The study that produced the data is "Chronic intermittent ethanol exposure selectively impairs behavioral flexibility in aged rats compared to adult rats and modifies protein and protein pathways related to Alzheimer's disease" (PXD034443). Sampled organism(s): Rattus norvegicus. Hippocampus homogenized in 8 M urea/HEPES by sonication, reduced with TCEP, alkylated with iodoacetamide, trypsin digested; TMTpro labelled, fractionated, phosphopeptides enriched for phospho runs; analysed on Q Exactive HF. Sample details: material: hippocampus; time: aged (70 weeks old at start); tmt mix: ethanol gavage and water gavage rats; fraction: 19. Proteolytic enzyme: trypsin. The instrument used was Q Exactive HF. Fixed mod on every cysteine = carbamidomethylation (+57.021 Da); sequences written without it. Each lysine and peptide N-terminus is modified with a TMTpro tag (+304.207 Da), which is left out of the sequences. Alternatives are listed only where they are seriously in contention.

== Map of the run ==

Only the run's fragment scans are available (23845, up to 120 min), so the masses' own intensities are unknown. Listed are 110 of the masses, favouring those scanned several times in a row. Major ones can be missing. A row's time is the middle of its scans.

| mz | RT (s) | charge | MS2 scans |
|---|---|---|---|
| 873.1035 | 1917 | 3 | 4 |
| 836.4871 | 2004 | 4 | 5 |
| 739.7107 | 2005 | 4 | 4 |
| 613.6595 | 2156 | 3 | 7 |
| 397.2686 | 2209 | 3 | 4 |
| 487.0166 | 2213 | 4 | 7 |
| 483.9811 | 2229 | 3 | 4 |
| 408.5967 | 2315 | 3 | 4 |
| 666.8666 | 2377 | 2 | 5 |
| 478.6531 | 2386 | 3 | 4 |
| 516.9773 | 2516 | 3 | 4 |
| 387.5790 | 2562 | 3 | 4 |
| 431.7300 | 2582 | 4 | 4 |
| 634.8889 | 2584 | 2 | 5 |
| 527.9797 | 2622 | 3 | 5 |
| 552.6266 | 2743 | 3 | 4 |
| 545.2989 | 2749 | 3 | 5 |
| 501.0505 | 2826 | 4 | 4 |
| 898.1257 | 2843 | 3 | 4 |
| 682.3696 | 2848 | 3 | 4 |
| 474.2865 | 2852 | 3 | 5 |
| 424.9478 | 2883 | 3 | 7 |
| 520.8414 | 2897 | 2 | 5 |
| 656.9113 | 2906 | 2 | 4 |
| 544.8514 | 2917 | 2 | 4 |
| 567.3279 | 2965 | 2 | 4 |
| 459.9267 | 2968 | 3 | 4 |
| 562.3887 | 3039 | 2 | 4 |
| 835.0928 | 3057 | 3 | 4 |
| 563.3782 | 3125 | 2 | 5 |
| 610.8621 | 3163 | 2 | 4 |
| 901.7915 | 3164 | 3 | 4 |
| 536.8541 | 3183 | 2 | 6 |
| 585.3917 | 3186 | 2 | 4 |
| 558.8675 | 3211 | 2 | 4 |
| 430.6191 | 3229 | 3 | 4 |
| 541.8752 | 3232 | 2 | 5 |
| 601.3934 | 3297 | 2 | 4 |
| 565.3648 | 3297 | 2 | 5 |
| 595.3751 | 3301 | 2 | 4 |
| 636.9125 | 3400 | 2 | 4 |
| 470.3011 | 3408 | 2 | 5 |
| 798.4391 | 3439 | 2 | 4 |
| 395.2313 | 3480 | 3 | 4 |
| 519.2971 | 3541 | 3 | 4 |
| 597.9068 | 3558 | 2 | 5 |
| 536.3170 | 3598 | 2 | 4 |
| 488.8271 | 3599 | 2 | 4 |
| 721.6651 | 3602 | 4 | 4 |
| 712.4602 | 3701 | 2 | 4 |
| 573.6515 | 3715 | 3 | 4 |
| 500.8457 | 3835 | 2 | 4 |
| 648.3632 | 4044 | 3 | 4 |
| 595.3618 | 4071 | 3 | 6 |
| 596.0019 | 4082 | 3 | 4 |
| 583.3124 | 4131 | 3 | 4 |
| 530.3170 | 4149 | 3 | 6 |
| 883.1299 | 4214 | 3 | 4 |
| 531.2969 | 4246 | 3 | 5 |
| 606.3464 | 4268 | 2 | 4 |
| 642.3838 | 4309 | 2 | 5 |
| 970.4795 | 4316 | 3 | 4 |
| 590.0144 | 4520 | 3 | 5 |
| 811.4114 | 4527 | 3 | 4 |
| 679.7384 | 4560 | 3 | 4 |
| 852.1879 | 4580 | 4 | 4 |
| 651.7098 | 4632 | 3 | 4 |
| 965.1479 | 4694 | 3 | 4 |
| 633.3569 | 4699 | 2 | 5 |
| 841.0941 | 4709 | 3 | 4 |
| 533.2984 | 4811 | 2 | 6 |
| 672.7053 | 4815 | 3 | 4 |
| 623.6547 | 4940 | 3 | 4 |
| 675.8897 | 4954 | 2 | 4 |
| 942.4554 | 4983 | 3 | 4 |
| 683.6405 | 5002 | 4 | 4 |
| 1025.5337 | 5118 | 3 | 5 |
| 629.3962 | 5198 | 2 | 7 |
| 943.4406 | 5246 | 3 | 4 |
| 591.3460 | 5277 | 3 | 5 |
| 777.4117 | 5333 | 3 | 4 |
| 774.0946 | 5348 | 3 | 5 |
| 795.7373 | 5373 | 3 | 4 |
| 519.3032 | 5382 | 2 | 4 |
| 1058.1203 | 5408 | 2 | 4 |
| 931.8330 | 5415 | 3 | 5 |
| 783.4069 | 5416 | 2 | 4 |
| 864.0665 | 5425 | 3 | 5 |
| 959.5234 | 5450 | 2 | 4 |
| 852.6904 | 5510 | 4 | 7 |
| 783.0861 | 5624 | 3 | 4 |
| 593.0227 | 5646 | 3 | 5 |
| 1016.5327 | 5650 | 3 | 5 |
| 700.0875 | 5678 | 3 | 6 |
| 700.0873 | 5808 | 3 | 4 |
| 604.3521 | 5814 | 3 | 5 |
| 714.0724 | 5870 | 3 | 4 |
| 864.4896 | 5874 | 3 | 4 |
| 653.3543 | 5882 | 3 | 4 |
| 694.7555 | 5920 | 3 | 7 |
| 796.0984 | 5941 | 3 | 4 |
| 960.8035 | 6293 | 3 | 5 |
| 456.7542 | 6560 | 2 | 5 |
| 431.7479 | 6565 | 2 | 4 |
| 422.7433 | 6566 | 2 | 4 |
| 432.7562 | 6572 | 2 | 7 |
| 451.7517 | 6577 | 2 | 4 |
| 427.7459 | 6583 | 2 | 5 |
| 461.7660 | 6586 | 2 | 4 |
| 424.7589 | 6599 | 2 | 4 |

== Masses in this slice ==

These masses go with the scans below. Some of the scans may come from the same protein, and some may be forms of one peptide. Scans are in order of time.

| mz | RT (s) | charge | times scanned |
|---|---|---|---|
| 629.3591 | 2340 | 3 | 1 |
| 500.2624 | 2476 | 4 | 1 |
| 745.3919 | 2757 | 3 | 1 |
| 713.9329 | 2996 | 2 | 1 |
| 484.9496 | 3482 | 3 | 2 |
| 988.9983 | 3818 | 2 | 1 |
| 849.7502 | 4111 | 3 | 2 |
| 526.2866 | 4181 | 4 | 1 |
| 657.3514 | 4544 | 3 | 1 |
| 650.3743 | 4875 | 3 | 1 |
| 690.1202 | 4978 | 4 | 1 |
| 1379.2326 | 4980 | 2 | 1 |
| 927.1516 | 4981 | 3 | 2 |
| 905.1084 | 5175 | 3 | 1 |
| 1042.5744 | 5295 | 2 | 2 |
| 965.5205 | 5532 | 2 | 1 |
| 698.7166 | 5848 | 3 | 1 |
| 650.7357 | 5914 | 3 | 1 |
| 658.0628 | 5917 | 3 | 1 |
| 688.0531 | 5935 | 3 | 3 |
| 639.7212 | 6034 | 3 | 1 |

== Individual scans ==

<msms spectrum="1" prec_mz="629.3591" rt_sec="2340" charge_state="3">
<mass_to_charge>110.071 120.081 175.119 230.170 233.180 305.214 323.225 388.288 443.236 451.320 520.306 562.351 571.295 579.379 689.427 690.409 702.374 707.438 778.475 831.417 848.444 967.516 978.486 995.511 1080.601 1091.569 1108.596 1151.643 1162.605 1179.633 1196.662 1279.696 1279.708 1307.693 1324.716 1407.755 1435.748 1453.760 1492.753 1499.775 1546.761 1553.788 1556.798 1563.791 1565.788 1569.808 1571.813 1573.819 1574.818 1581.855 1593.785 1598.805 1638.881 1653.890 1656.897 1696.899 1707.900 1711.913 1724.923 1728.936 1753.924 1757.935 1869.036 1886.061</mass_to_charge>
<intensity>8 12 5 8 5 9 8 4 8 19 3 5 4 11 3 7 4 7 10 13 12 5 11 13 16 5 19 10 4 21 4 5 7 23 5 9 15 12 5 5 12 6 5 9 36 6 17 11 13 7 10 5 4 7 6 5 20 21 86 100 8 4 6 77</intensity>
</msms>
Leading candidate: EREEFLAQQK
Chance of being right: 95%
Runners-up: none found
Peak identities: 451.32 y1, 579.38 y2, 707.44 y3, 778.48 y4, 848.44 b4, 995.51 b5, 1108.60 b6, 1179.63 b7, 1307.69 b8, 1435.75 b9, 562.35 y2-NH3, 689.43 y3-H2O, 690.41 y3-NH3, 1279.70 y8-NH3, 702.37 b3-NH3, 831.42 b4-NH3, 978.49 b5-NH3, 1091.57 b6-NH3, 1162.61 b7-NH3, 967.52 a5, 1080.60 a6, 1151.64 a7, 1407.76 a9, 1886.06 parent, 120.08 Imm-F, 305.21 whole tag

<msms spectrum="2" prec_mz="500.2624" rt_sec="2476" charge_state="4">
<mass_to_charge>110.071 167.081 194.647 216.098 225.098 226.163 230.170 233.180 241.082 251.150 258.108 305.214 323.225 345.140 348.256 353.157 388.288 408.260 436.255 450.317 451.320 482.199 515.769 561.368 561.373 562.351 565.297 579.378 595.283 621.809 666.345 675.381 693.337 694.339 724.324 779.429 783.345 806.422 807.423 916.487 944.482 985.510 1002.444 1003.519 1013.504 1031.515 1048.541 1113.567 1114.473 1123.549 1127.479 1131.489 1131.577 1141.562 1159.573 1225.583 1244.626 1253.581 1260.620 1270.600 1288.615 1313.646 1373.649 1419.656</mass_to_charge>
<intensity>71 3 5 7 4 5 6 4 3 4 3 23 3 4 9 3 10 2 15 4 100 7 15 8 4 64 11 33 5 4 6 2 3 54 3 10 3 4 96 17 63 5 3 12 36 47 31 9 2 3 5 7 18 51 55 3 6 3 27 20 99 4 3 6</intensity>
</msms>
Leading candidate: MEELHSQEMQK
Chance of being right: 99%
Runners-up: none found
Peak identities: 451.32 y1, 226.16 y1++, 579.38 y2, 436.26 b1, 565.30 b2, 694.34 b3, 807.42 b4, 944.48 b5, 1031.52 b6, 1159.57 b7, 1288.62 b8, 1419.66 b9, 561.37 y2-H2O, 562.35 y2-NH3, 1013.50 b6-H2O, 1141.56 b7-H2O, 1270.60 b8-H2O, 408.26 a1, 666.35 a3, 779.43 a4, 916.49 a5, 1003.52 a6, 1131.58 a7, 1260.62 a8, 216.10 int SQ, 225.10 int HS, 251.15 int LH, 258.11 int QE, 345.14 int SQE, 353.16 int HSQ, 482.20 int HSQE, 110.07 Imm-H, 305.21 whole tag

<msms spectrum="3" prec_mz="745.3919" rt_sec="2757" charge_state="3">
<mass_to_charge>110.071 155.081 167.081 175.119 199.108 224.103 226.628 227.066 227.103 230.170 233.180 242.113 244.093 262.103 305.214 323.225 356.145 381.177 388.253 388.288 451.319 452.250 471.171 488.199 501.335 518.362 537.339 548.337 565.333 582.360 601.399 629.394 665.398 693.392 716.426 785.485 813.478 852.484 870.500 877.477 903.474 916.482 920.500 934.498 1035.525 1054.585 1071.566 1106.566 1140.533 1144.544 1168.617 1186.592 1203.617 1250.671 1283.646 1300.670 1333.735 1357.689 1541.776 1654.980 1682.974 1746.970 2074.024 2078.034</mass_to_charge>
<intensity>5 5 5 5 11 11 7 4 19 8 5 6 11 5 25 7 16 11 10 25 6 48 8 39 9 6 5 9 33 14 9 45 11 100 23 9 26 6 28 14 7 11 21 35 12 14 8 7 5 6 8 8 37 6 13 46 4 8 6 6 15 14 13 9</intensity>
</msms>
Leading candidate: M(ox)LQPSGPPADKPEEN
Chance of being right: 99%
Runners-up: none found
Peak identities: 262.10 y2, 488.20 y4, 920.50 y5, 1035.53 y6, 1106.57 y7, 1203.62 y8, 1300.67 y9, 1357.69 y10, 1541.78 y12, 452.25 b1, 565.33 b2, 693.39 b3, 877.48 b5, 934.50 b6, 1746.97 b11, 244.09 y2-H2O, 471.17 y4-NH3, 903.47 y5-NH3, 1186.59 y8-NH3, 1283.65 y9-NH3, 501.34 b2-CH4SO, 629.39 b3-CH4SO, 813.48 b5-CH4SO, 870.50 b6-CH4SO, 916.48 b6-H2O, 1250.67 b10-CH4SO, 1682.97 b11-CH4SO, 537.34 a2, 665.40 a3, 155.08 int GP, 199.11 int PE-CO, 224.10 int PSG-H2O, 227.10 int PE, 242.11 int PSG, 356.15 int PEE, 381.18 int PPAD, 548.34 int DK, 716.43 int PADK, 305.21 whole tag

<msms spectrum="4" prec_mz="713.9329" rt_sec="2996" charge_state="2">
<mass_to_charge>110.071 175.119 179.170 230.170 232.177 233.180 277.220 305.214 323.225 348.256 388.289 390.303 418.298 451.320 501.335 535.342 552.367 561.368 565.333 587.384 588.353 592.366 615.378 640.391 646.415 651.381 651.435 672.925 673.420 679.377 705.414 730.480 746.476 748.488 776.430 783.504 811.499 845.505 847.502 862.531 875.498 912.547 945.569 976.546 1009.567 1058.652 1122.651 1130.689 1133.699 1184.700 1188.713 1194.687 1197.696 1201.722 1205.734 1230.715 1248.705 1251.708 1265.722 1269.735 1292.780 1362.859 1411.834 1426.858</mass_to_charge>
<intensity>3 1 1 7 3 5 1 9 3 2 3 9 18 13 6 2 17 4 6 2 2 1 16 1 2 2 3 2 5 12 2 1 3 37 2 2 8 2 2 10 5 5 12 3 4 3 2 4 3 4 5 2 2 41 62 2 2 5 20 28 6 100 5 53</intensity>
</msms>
Leading candidate: LM(ox)NPVTK
Chance of being right: 99%
Runners-up: none found
Peak identities: 451.32 y1, 552.37 y2, 651.44 y3, 748.49 y4, 862.53 y5, 1009.57 y6, 418.30 b1, 565.33 b2, 679.38 b3, 776.43 b4, 875.50 b5, 976.55 b6, 535.34 y2-NH3, 730.48 y4-H2O, 845.51 y5-NH3, 945.57 y6-CH4SO, 501.34 b2-CH4SO, 615.38 b3-CH4SO, 811.50 b5-CH4SO, 912.55 b6-CH4SO, 390.30 a1, 651.38 a3, 847.50 a5, 705.41 parent-NH3++, 1426.86 parent, 305.21 whole tag

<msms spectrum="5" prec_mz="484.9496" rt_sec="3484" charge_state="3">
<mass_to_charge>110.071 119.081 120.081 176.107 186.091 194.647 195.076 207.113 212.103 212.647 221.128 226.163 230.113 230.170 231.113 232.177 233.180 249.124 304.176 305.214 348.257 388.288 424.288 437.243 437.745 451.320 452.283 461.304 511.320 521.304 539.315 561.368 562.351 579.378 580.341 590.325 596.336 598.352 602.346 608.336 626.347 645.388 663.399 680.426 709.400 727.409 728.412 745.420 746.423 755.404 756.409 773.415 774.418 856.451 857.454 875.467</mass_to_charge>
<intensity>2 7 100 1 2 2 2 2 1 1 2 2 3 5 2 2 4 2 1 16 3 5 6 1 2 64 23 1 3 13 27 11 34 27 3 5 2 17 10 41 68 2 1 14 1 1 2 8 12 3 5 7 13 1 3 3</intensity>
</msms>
Leading candidate: FSSFTQK
Chance of being right: 99%
Runners-up: none found
Peak identities: 451.32 y1, 226.16 y1++, 579.38 y2, 680.43 y3, 452.28 b1, 539.32 b2, 626.35 b3, 773.42 b4, 561.37 y2-H2O, 562.35 y2-NH3, 663.40 y3-NH3, 521.30 b2-H2O, 608.34 b3-H2O, 755.40 b4-H2O, 856.45 b5-H2O, 424.29 a1, 511.32 a2, 598.35 a3, 745.42 a4, 212.10 int TQ-H2O, 221.13 int FT-CO, 230.11 int TQ, 231.11 int FT-H2O, 249.12 int FT, 120.08 Imm-F, 305.21 whole tag

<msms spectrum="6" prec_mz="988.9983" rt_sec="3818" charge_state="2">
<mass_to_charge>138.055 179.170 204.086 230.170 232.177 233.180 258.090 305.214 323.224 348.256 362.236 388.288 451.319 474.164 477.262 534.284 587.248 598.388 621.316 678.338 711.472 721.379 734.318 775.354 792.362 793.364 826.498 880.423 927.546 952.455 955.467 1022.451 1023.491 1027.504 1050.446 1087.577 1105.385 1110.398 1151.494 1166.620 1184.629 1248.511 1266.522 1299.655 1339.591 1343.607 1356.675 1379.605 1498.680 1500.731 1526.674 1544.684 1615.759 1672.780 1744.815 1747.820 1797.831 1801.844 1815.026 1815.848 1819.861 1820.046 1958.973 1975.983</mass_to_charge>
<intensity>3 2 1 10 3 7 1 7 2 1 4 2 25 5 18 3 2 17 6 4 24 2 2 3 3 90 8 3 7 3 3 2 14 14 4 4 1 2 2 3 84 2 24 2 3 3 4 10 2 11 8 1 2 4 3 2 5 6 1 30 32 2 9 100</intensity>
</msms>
Leading candidate: GDGSGDPCTDLFK
Chance of being right: 99%
Runners-up: none found
Peak identities: 451.32 y1, 598.39 y2, 711.47 y3, 826.50 y4, 927.55 y5, 1087.58 y6, 1184.63 y7, 1299.66 y8, 1356.68 y9, 1500.73 y11, 1615.76 y12, 362.24 b1, 477.26 b2, 534.28 b3, 621.32 b4, 678.34 b5, 793.36 b6, 1050.45 b8, 1151.49 b9, 1266.52 b10, 1379.61 b11, 1526.67 b12, 1166.62 y7-H2O, 775.35 b6-H2O, 1248.51 b10-H2O, 1022.45 a8, 1498.68 a12, 258.09 int PC, 474.16 int DPCT, 587.25 int PCTDL, 734.32 int PCTDLF, 305.21 whole tag

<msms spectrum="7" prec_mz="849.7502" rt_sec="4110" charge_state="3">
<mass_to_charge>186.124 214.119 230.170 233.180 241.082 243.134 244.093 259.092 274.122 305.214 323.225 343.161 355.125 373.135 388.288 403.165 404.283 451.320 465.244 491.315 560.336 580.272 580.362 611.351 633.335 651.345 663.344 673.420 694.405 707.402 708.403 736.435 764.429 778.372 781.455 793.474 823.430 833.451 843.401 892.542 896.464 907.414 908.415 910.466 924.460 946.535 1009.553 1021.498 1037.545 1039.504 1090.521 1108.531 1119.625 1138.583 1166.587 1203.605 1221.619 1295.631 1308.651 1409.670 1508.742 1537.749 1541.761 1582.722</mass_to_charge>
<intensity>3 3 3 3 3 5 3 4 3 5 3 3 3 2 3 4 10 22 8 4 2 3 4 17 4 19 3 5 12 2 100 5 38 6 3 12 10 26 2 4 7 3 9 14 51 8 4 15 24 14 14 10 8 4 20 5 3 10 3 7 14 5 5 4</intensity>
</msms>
Leading candidate: VSCLCLEENVESDPCK
Chance of being right: 99%
Runners-up: none found
Peak identities: 451.32 y1, 611.35 y2, 708.40 y3, 823.43 y4, 910.47 y5, 1039.50 y6, 1138.58 y7, 404.28 b1, 491.32 b2, 651.35 b3, 764.43 b4, 924.46 b5, 1037.55 b6, 1166.59 b7, 1295.63 b8, 1409.67 b9, 1508.74 b10, 1021.50 y6-H2O, 633.34 b3-H2O, 736.44 a4, 896.46 a5, 1009.55 a6, 186.12 int NV-CO, 214.12 int NV, 241.08 int EE-H2O, 243.13 int LE, 244.09 int EN, 259.09 int EE, 274.12 int CL, 343.16 int ENV, 355.13 int EEN-H2O, 373.14 int EEN, 403.17 int CLE, 305.21 whole tag
Another precursor seems to contribute: CPTDELSLSNCAVVNEK (3+), giving 580.36 y2, 663.34 b3, 694.41 y3, 778.37 b4, 793.47 y4, 892.54 y5, 907.41 b5

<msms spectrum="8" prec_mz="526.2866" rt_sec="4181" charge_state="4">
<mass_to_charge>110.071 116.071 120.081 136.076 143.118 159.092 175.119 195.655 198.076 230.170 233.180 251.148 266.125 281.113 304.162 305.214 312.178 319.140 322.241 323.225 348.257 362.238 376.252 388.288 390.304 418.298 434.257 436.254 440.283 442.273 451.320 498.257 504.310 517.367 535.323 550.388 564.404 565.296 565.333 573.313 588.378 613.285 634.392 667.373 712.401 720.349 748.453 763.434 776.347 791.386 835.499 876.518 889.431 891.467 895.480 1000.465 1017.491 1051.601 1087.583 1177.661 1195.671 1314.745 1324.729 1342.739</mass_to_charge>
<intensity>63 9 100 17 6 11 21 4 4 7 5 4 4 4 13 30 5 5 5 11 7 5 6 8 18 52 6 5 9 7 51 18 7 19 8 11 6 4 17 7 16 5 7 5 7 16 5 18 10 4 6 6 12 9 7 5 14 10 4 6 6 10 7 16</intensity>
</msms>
Leading candidate: IVFGNIHQIYDWHR
Chance of being right: 99%
Runners-up: none found
Peak identities: 175.12 y1, 312.18 y2, 498.26 y3, 613.29 y4, 776.35 y5, 889.43 y6, 1017.49 y7, 418.30 b1, 517.37 b2, 835.50 b5, 1000.47 y7-NH3, 390.30 a1, 266.13 int HQ, 319.14 int FGN, 110.07 Imm-H, 120.08 Imm-F, 136.08 Imm-Y, 159.09 Imm-W, 305.21 whole tag

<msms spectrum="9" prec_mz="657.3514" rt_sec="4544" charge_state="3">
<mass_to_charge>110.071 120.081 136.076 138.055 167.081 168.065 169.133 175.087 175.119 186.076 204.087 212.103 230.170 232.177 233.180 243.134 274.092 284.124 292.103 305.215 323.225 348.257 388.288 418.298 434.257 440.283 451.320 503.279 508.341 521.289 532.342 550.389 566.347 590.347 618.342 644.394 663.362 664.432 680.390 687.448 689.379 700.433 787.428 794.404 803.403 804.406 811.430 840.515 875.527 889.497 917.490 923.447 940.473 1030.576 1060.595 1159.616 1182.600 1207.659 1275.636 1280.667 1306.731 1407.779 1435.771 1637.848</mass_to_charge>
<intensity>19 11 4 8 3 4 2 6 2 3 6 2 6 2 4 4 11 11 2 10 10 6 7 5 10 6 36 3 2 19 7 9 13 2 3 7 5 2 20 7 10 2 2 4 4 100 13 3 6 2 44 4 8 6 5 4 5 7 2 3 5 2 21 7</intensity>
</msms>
Leading candidate: ESPADLLEMNDK
Chance of being right: 99%
Runners-up: none found
Peak identities: 451.32 y1, 566.35 y2, 680.39 y3, 811.43 y4, 940.47 y5, 434.26 b1, 521.29 b2, 618.34 b3, 689.38 b4, 804.41 b5, 917.49 b6, 1030.58 b7, 1159.62 b8, 663.36 y3-NH3, 794.40 y4-NH3, 923.45 y5-NH3, 503.28 b2-H2O, 590.35 a3, 889.50 a6, 243.13 int LE, 284.12 int PAD, 305.22 whole tag

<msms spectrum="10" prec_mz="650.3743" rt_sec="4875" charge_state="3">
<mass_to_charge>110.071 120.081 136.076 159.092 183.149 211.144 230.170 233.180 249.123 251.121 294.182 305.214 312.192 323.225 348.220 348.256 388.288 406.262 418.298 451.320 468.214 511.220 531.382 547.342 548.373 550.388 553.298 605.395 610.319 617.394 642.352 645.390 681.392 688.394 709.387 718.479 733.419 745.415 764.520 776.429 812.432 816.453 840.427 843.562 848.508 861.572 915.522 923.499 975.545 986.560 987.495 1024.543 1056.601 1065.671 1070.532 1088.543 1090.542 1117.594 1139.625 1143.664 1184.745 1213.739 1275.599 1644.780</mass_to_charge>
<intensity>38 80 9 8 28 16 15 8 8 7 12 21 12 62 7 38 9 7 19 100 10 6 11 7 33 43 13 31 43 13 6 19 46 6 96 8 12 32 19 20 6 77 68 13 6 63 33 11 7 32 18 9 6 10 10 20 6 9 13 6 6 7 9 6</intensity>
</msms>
Leading candidate: TM(ox)GVMFTPLTVK
Chance of being right: 99%
Runners-up: none found
Peak identities: 451.32 y1, 550.39 y2, 764.52 y4, 861.57 y5, 406.26 b1, 553.30 b2, 610.32 b3, 709.39 b4, 840.43 b5, 987.50 b6, 1088.54 b7, 843.56 y5-H2O, 645.39 b4-CH4SO, 776.43 b5-CH4SO, 923.50 b6-CH4SO, 1024.54 b7-CH4SO, 1070.53 b7-H2O, 681.39 a4, 812.43 a5, 183.15 int PL-CO, 211.14 int PL, 249.12 int FT, 294.18 int TPL-H2O, 312.19 int TPL, 120.08 Imm-F, 305.21 whole tag

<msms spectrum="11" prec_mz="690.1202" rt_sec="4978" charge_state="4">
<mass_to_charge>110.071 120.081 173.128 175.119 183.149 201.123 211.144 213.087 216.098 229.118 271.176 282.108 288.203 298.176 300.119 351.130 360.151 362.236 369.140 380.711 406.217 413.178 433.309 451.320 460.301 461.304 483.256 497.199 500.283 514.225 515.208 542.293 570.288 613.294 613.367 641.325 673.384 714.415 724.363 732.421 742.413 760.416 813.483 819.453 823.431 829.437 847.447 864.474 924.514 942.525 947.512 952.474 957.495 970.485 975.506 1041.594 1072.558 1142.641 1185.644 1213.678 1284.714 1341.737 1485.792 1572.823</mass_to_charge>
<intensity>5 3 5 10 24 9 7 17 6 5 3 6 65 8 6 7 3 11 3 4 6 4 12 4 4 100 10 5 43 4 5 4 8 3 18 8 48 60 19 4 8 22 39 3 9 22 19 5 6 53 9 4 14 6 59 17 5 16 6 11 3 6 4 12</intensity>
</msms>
Leading candidate: GVPDSSQPISGSGAATVEVTLPDLR
Chance of being right: 99%
Runners-up: none found
Peak identities: 175.12 y1, 288.20 y2, 500.28 y4, 613.37 y5, 714.42 y6, 813.48 y7, 942.53 y8, 1041.59 y9, 1142.64 y10, 1213.68 y11, 1284.71 y12, 1341.74 y13, 1485.79 y15, 1572.82 y16, 362.24 b1, 461.30 b2, 673.38 b4, 760.42 b5, 847.45 b6, 975.51 b7, 1072.56 b8, 1185.64 b9, 271.18 y2-NH3, 483.26 y4-NH3, 924.51 y8-H2O, 829.44 b6-H2O, 957.50 b7-H2O, 433.31 a2, 732.42 a5, 819.45 a6, 947.51 a7, 173.13 int IS-CO, 183.15 int PI-CO, 201.12 int IS, 211.14 int PI, 213.09 int PD, 216.10 int SQ, 229.12 int VE, 282.11 int PDS-H2O, 298.18 int PIS, 300.12 int PDS, 515.21 int PDSSQ

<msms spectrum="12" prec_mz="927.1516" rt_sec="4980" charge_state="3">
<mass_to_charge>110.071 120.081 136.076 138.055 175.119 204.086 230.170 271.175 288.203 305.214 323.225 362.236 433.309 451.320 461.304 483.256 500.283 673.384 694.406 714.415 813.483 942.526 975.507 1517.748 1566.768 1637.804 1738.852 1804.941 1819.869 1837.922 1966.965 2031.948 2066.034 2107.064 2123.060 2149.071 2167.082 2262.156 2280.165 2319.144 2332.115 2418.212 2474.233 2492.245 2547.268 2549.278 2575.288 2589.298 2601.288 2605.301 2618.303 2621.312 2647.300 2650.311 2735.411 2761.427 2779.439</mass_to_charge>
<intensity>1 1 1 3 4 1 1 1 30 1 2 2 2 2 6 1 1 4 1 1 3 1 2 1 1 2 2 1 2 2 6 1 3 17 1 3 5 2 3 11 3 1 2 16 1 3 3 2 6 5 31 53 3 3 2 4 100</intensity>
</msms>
Leading candidate: none found

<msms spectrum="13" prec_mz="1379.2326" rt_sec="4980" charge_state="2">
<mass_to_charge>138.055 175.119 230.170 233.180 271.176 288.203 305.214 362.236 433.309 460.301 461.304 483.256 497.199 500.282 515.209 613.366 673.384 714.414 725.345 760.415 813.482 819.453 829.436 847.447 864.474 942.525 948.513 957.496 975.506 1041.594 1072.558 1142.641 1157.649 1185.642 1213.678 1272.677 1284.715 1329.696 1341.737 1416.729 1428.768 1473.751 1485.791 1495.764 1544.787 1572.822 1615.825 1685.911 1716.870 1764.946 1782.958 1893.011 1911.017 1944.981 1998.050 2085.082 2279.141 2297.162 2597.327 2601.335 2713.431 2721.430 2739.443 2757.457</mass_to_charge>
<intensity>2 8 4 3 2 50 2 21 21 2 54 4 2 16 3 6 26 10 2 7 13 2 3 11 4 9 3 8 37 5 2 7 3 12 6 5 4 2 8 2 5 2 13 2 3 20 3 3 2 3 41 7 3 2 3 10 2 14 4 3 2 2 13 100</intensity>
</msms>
Same neutral mass as scan 11, in a different charge state and at about the same time. Shared peaks include scan 11's y8, y9, y10, y11, y12, y13, y15 and y16.
Leading candidate: GVPDSSQPISGSGAATVEVTLPDLR
Chance of being right: 99%
Runners-up: none found
Peak identities: 175.12 y1, 288.20 y2, 500.28 y4, 613.37 y5, 714.41 y6, 813.48 y7, 942.53 y8, 1041.59 y9, 1142.64 y10, 1213.68 y11, 1284.72 y12, 1341.74 y13, 1428.77 y14, 1485.79 y15, 1572.82 y16, 1685.91 y17, 1782.96 y18, 1911.02 y19, 1998.05 y20, 2085.08 y21, 2297.16 y23, 362.24 b1, 461.30 b2, 673.38 b4, 760.42 b5, 847.45 b6, 975.51 b7, 1072.56 b8, 1185.64 b9, 1272.68 b10, 1329.70 b11, 1416.73 b12, 1473.75 b13, 1544.79 b14, 1615.83 b15, 1716.87 b16, 1944.98 b18, 271.18 y2-NH3, 483.26 y4-NH3, 1764.95 y18-H2O, 1893.01 y19-H2O, 2279.14 y23-H2O, 829.44 b6-H2O, 957.50 b7-H2O, 433.31 a2, 819.45 a6, 1157.65 a9, 2757.46 parent, 515.21 int PDSSQ, 305.21 whole tag

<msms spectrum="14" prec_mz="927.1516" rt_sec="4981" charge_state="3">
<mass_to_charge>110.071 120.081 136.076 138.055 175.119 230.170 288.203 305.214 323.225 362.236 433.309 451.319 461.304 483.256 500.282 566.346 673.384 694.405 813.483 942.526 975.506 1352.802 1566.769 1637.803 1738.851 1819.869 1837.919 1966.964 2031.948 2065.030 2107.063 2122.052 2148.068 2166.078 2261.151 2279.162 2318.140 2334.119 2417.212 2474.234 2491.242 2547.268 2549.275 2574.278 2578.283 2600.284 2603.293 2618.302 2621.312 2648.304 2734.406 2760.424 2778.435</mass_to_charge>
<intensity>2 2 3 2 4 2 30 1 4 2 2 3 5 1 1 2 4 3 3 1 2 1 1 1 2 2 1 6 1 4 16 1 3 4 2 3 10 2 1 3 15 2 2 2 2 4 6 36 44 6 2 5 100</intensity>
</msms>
Leading candidate: unassigned

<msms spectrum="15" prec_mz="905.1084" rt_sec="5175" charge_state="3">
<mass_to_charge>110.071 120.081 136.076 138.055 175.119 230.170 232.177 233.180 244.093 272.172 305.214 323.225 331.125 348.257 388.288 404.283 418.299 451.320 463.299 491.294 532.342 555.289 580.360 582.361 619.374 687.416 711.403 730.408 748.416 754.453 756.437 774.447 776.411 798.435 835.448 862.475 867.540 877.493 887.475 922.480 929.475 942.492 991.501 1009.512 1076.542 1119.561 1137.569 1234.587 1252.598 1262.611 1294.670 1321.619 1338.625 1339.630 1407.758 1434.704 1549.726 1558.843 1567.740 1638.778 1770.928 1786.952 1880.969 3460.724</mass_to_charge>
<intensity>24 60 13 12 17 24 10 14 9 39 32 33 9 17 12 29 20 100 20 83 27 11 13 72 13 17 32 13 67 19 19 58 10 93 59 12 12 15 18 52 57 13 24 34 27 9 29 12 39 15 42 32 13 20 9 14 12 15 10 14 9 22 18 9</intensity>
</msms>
Leading candidate: unassigned

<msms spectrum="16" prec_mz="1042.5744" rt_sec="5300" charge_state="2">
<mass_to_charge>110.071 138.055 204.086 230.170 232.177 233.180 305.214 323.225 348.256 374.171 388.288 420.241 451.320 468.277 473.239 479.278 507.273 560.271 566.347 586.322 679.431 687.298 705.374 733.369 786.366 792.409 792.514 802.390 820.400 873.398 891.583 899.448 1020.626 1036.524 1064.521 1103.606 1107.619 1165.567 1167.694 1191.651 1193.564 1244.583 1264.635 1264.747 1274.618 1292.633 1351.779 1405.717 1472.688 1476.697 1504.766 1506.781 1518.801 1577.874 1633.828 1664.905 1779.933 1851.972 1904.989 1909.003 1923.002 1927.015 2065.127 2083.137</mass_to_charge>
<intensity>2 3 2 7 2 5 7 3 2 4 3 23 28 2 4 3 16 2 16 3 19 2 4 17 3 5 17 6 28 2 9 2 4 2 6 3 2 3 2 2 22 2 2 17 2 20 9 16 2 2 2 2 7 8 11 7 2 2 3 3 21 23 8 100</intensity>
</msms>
Leading candidate: DSPESPFEVIIDK
Chance of being right: 99%
Runners-up: none found
Peak identities: 451.32 y1, 566.35 y2, 679.43 y3, 792.51 y4, 891.58 y5, 1020.63 y6, 1167.69 y7, 1264.75 y8, 1351.78 y9, 1577.87 y11, 1664.91 y12, 420.24 b1, 507.27 b2, 733.37 b4, 820.40 b5, 1064.52 b7, 1193.56 b8, 1292.63 b9, 1405.72 b10, 1518.80 b11, 1633.83 b12, 802.39 b5-H2O, 899.45 b6-H2O, 1274.62 b9-H2O, 479.28 a2, 705.37 a4, 792.41 a5, 1036.52 a7, 1165.57 a8, 1264.64 a9, 374.17 int PFE, 473.24 int PFEV, 586.32 int PFEVI, 687.30 int PESPFE, 305.21 whole tag

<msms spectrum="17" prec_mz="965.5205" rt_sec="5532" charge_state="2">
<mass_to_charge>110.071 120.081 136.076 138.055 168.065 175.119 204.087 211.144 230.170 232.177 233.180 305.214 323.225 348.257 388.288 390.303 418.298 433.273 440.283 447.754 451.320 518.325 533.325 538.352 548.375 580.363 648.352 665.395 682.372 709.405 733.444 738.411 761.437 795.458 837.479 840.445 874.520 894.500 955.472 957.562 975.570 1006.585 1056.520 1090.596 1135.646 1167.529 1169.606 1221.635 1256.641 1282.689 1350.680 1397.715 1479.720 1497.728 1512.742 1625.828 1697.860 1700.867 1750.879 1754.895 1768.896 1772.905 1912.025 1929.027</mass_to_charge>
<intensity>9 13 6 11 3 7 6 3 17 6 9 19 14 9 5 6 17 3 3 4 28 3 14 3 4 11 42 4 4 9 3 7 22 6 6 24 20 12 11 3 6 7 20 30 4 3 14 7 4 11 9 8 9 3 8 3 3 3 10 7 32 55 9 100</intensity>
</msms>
Leading candidate: LDDILTDMEEK
Chance of being right: 99%
Runners-up: none found
Peak identities: 451.32 y1, 580.36 y2, 709.41 y3, 840.45 y4, 955.47 y5, 1056.52 y6, 1169.61 y7, 1282.69 y8, 1397.72 y9, 1512.74 y10, 418.30 b1, 533.33 b2, 648.35 b3, 761.44 b4, 874.52 b5, 975.57 b6, 1090.60 b7, 1221.64 b8, 1350.68 b9, 1479.72 b10, 957.56 b6-H2O, 390.30 a1, 733.44 a4, 305.21 whole tag

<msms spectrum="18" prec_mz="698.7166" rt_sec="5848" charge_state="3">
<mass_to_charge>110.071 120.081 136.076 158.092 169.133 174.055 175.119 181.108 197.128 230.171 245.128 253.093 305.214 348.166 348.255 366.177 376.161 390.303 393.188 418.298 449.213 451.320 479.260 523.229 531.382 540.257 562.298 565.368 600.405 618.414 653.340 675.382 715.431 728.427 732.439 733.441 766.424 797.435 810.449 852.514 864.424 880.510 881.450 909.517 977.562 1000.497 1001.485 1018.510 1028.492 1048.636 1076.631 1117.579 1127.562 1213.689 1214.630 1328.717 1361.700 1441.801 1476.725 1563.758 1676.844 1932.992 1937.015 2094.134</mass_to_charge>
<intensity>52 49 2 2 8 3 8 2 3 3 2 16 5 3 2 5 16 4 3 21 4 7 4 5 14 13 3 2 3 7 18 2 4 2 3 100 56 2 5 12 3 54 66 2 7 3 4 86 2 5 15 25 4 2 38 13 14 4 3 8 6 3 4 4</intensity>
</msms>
Leading candidate: LLSDFPVHDLIFW(diox)R
Chance of being right: 90%
Runners-up: none found
Peak identities: 175.12 y1, 393.19 y2, 540.26 y3, 653.34 y4, 766.42 y5, 881.45 y6, 1018.51 y7, 1117.58 y8, 1214.63 y9, 1361.70 y10, 1476.73 y11, 1563.76 y12, 1676.84 y13, 418.30 b1, 531.38 b2, 618.41 b3, 733.44 b4, 880.51 b5, 977.56 b6, 1076.63 b7, 1213.69 b8, 1328.72 b9, 1441.80 b10, 158.09 y1-NH3, 376.16 y2-NH3, 523.23 y3-NH3, 864.42 y6-NH3, 1000.50 y7-H2O, 1001.49 y7-NH3, 600.41 b3-H2O, 715.43 b4-H2O, 390.30 a1, 852.51 a5, 1048.64 a7, 2094.13 parent, 169.13 int PV-CO, 197.13 int PV, 245.13 int FP, 253.09 int HD, 366.18 int HDL, 449.21 int PVHD, 479.26 int HDLI, 562.30 int PVHDL, 675.38 int PVHDLI, 110.07 Imm-H, 120.08 Imm-F, 305.21 whole tag

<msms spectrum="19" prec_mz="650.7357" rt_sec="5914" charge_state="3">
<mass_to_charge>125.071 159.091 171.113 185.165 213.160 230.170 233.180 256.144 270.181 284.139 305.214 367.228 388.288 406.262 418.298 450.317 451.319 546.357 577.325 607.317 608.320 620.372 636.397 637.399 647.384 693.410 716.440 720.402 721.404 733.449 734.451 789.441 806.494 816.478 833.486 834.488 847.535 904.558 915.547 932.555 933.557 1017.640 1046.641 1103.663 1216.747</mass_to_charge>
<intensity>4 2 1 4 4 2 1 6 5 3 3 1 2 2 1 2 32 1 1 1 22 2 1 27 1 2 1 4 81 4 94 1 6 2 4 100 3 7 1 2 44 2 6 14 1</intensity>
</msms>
Leading candidate: TSDLIVLGLPWK
Chance of being right: 99%
Runners-up: none found
Peak identities: 451.32 y1, 637.40 y2, 734.45 y3, 847.54 y4, 904.56 y5, 1017.64 y6, 406.26 b1, 608.32 b3, 721.40 b4, 834.49 b5, 933.56 b6, 1046.64 b7, 1103.66 b8, 1216.75 b9, 620.37 y2-NH3, 716.44 y3-H2O, 816.48 b5-H2O, 915.55 b6-H2O, 693.41 a4, 806.49 a5, 171.11 int LG, 185.17 int IV-CO, 213.16 int IV, 256.14 int PW-CO, 270.18 int VLG, 284.14 int PW, 159.09 Imm-W, 305.21 whole tag

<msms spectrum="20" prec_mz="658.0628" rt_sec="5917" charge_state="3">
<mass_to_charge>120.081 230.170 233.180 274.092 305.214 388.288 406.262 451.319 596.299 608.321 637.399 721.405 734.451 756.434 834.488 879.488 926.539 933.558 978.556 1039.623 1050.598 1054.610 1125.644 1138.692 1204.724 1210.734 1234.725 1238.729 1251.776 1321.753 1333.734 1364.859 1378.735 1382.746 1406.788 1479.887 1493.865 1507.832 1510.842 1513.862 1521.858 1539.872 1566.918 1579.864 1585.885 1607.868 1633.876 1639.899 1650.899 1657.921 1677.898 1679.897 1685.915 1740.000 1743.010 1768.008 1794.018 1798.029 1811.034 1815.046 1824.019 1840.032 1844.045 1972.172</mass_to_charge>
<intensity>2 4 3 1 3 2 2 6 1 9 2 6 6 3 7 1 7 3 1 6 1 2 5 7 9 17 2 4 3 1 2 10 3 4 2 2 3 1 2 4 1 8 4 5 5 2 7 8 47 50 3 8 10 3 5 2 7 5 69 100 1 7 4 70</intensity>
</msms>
Leading candidate: no reliable match

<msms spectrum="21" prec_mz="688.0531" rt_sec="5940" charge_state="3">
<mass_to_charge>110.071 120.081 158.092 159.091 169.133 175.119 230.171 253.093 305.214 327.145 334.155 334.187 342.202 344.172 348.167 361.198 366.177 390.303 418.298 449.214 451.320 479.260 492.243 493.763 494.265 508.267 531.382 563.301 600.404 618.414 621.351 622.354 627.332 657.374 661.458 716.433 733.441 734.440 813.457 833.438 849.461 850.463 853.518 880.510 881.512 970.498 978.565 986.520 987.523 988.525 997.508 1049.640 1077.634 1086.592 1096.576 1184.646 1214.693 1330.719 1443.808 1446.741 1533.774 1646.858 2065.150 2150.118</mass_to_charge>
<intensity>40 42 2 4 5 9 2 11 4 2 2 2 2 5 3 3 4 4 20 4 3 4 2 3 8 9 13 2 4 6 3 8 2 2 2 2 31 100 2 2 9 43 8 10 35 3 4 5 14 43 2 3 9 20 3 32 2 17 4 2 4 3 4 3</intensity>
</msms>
Compared with scan 18, the neutral mass is about 31.99 Da lighter. Shared peaks include scan 18's b1, b2, b3, b4, b5 and y1. Moved by the same mass: scan 18's y2 to 361.20, y3 to 508.27, y4 to 621.35, y5 to 734.44, y6 to 849.46.
Leading candidate: LLSDFPVHDLIFWR
Chance of being right: 99%
Runners-up: none found
Peak identities: 175.12 y1, 361.20 y2, 508.27 y3, 621.35 y4, 734.44 y5, 849.46 y6, 986.52 y7, 493.76 y7++, 418.30 b1, 531.38 b2, 618.41 b3, 733.44 b4, 880.51 b5, 158.09 y1-NH3, 344.17 y2-NH3, 600.40 b3-H2O, 390.30 a1, 253.09 int HD, 334.16 int FW, 334.19 int PVH, 342.20 int DLI, 366.18 int HDL, 449.21 int PVHD, 479.26 int HDLI, 110.07 Imm-H, 120.08 Imm-F, 159.09 Imm-W, 305.21 whole tag

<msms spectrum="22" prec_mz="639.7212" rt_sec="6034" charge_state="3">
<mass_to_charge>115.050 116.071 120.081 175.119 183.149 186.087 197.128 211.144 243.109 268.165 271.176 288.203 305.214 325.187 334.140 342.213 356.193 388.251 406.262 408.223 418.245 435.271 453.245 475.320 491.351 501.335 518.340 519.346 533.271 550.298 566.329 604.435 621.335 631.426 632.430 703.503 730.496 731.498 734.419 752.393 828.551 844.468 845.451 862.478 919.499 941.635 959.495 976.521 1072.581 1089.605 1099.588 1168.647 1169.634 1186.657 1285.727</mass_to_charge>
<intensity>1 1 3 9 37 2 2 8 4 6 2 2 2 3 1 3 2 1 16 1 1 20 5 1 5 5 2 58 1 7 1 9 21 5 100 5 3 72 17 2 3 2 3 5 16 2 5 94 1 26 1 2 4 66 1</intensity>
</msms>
Leading candidate: TIIVPIGGQIADFLR
Chance of being right: 99%
Runners-up: none found
Peak identities: 175.12 y1, 288.20 y2, 435.27 y3, 550.30 y4, 621.34 y5, 734.42 y6, 862.48 y7, 919.50 y8, 976.52 y9, 1089.61 y10, 1186.66 y11, 1285.73 y12, 406.26 b1, 519.35 b2, 632.43 b3, 731.50 b4, 828.55 b5, 941.64 b6, 271.18 y2-NH3, 418.25 y3-NH3, 533.27 y4-NH3, 844.47 y7-H2O, 845.45 y7-NH3, 959.50 y9-NH3, 1072.58 y10-NH3, 1168.65 y11-H2O, 1169.63 y11-NH3, 501.34 b2-H2O, 491.35 a2, 604.44 a3, 703.50 a4, 115.05 int GG, 183.15 int PI-CO, 186.09 int GQ, 197.13 int VP, 211.14 int PI, 243.11 int GGQ, 268.17 int PIG, 325.19 int PIGG, 334.14 int ADF, 356.19 int IGGQ, 453.25 int PIGGQ, 566.33 int PIGGQI, 120.08 Imm-F, 305.21 whole tag

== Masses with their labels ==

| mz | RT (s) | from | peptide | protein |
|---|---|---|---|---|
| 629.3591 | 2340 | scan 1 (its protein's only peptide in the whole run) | EREEFLAQQK | Ift81 (rests on one peptide) |
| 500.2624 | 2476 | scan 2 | MEELHSQEMQK | Sfpq |
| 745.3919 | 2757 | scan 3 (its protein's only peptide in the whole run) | M(ox)LQPSGPPADKPEEN | Sf3b5 (rests on one peptide) |
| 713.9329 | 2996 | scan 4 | LM(ox)NPVTK | Slc17a7 |
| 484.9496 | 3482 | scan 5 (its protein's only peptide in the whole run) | FSSFTQK | Cytochrome c oxidase subunit 7A2-like, mitochondrial (A6H9M3) (rests on one peptide) |
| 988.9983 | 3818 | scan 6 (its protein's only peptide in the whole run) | GDGSGDPCTDLFK | Triap1 (rests on one peptide) |
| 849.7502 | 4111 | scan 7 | VSCLCLEENVESDPCK | Trio |
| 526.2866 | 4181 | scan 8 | IVFGNIHQIYDWHR | Trio |
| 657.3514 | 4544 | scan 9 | ESPADLLEMNDK | Rtn3 |
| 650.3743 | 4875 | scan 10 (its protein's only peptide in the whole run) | TM(ox)GVMFTPLTVK | Eif3f (rests on one peptide) |
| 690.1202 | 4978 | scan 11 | GVPDSSQPISGSGAATVEVTLPDLR | Rtn3 |
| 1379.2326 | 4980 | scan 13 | GVPDSSQPISGSGAATVEVTLPDLR | Rtn3 |
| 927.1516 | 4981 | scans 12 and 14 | no label | - |
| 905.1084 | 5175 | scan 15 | no label | - |
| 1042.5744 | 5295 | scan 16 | DSPESPFEVIIDK | Rtn3 |
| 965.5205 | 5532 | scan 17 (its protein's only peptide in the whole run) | LDDILTDMEEK | Phykpl (rests on one peptide) |
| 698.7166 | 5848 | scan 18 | LLSDFPVHDLIFW(diox)R | Rtn3 |
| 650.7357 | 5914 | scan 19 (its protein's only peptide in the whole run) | TSDLIVLGLPWK | Tardbp (rests on one peptide) |
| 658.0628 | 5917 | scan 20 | no label | - |
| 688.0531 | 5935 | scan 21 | LLSDFPVHDLIFWR | Rtn3 |
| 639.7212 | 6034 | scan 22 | TIIVPIGGQIADFLR | Slc17a7 (or a close relative) |

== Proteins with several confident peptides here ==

- Scans 4 and 22: 2 peptides of Vesicular glutamate transporter 1 (Slc17a7, Q62634). These scans cover residues 284-290 and 352-366 of its 560 residues. 1 of the peptides could also come from a close relative.
- Scans 7 and 8: 2 peptides of Triple functional domain protein (Trio, F1M0Z1). These scans cover residues 2015-2028 and 2221-2236 of its 3100 residues.
- Scans 9, 11, 13, 16, 18 and 21: 4 peptides of Reticulon-3 (Rtn3, Q6RJR6). These scans cover residues 208-220, 248-259, 394-418 and 746-759 of its 940 residues.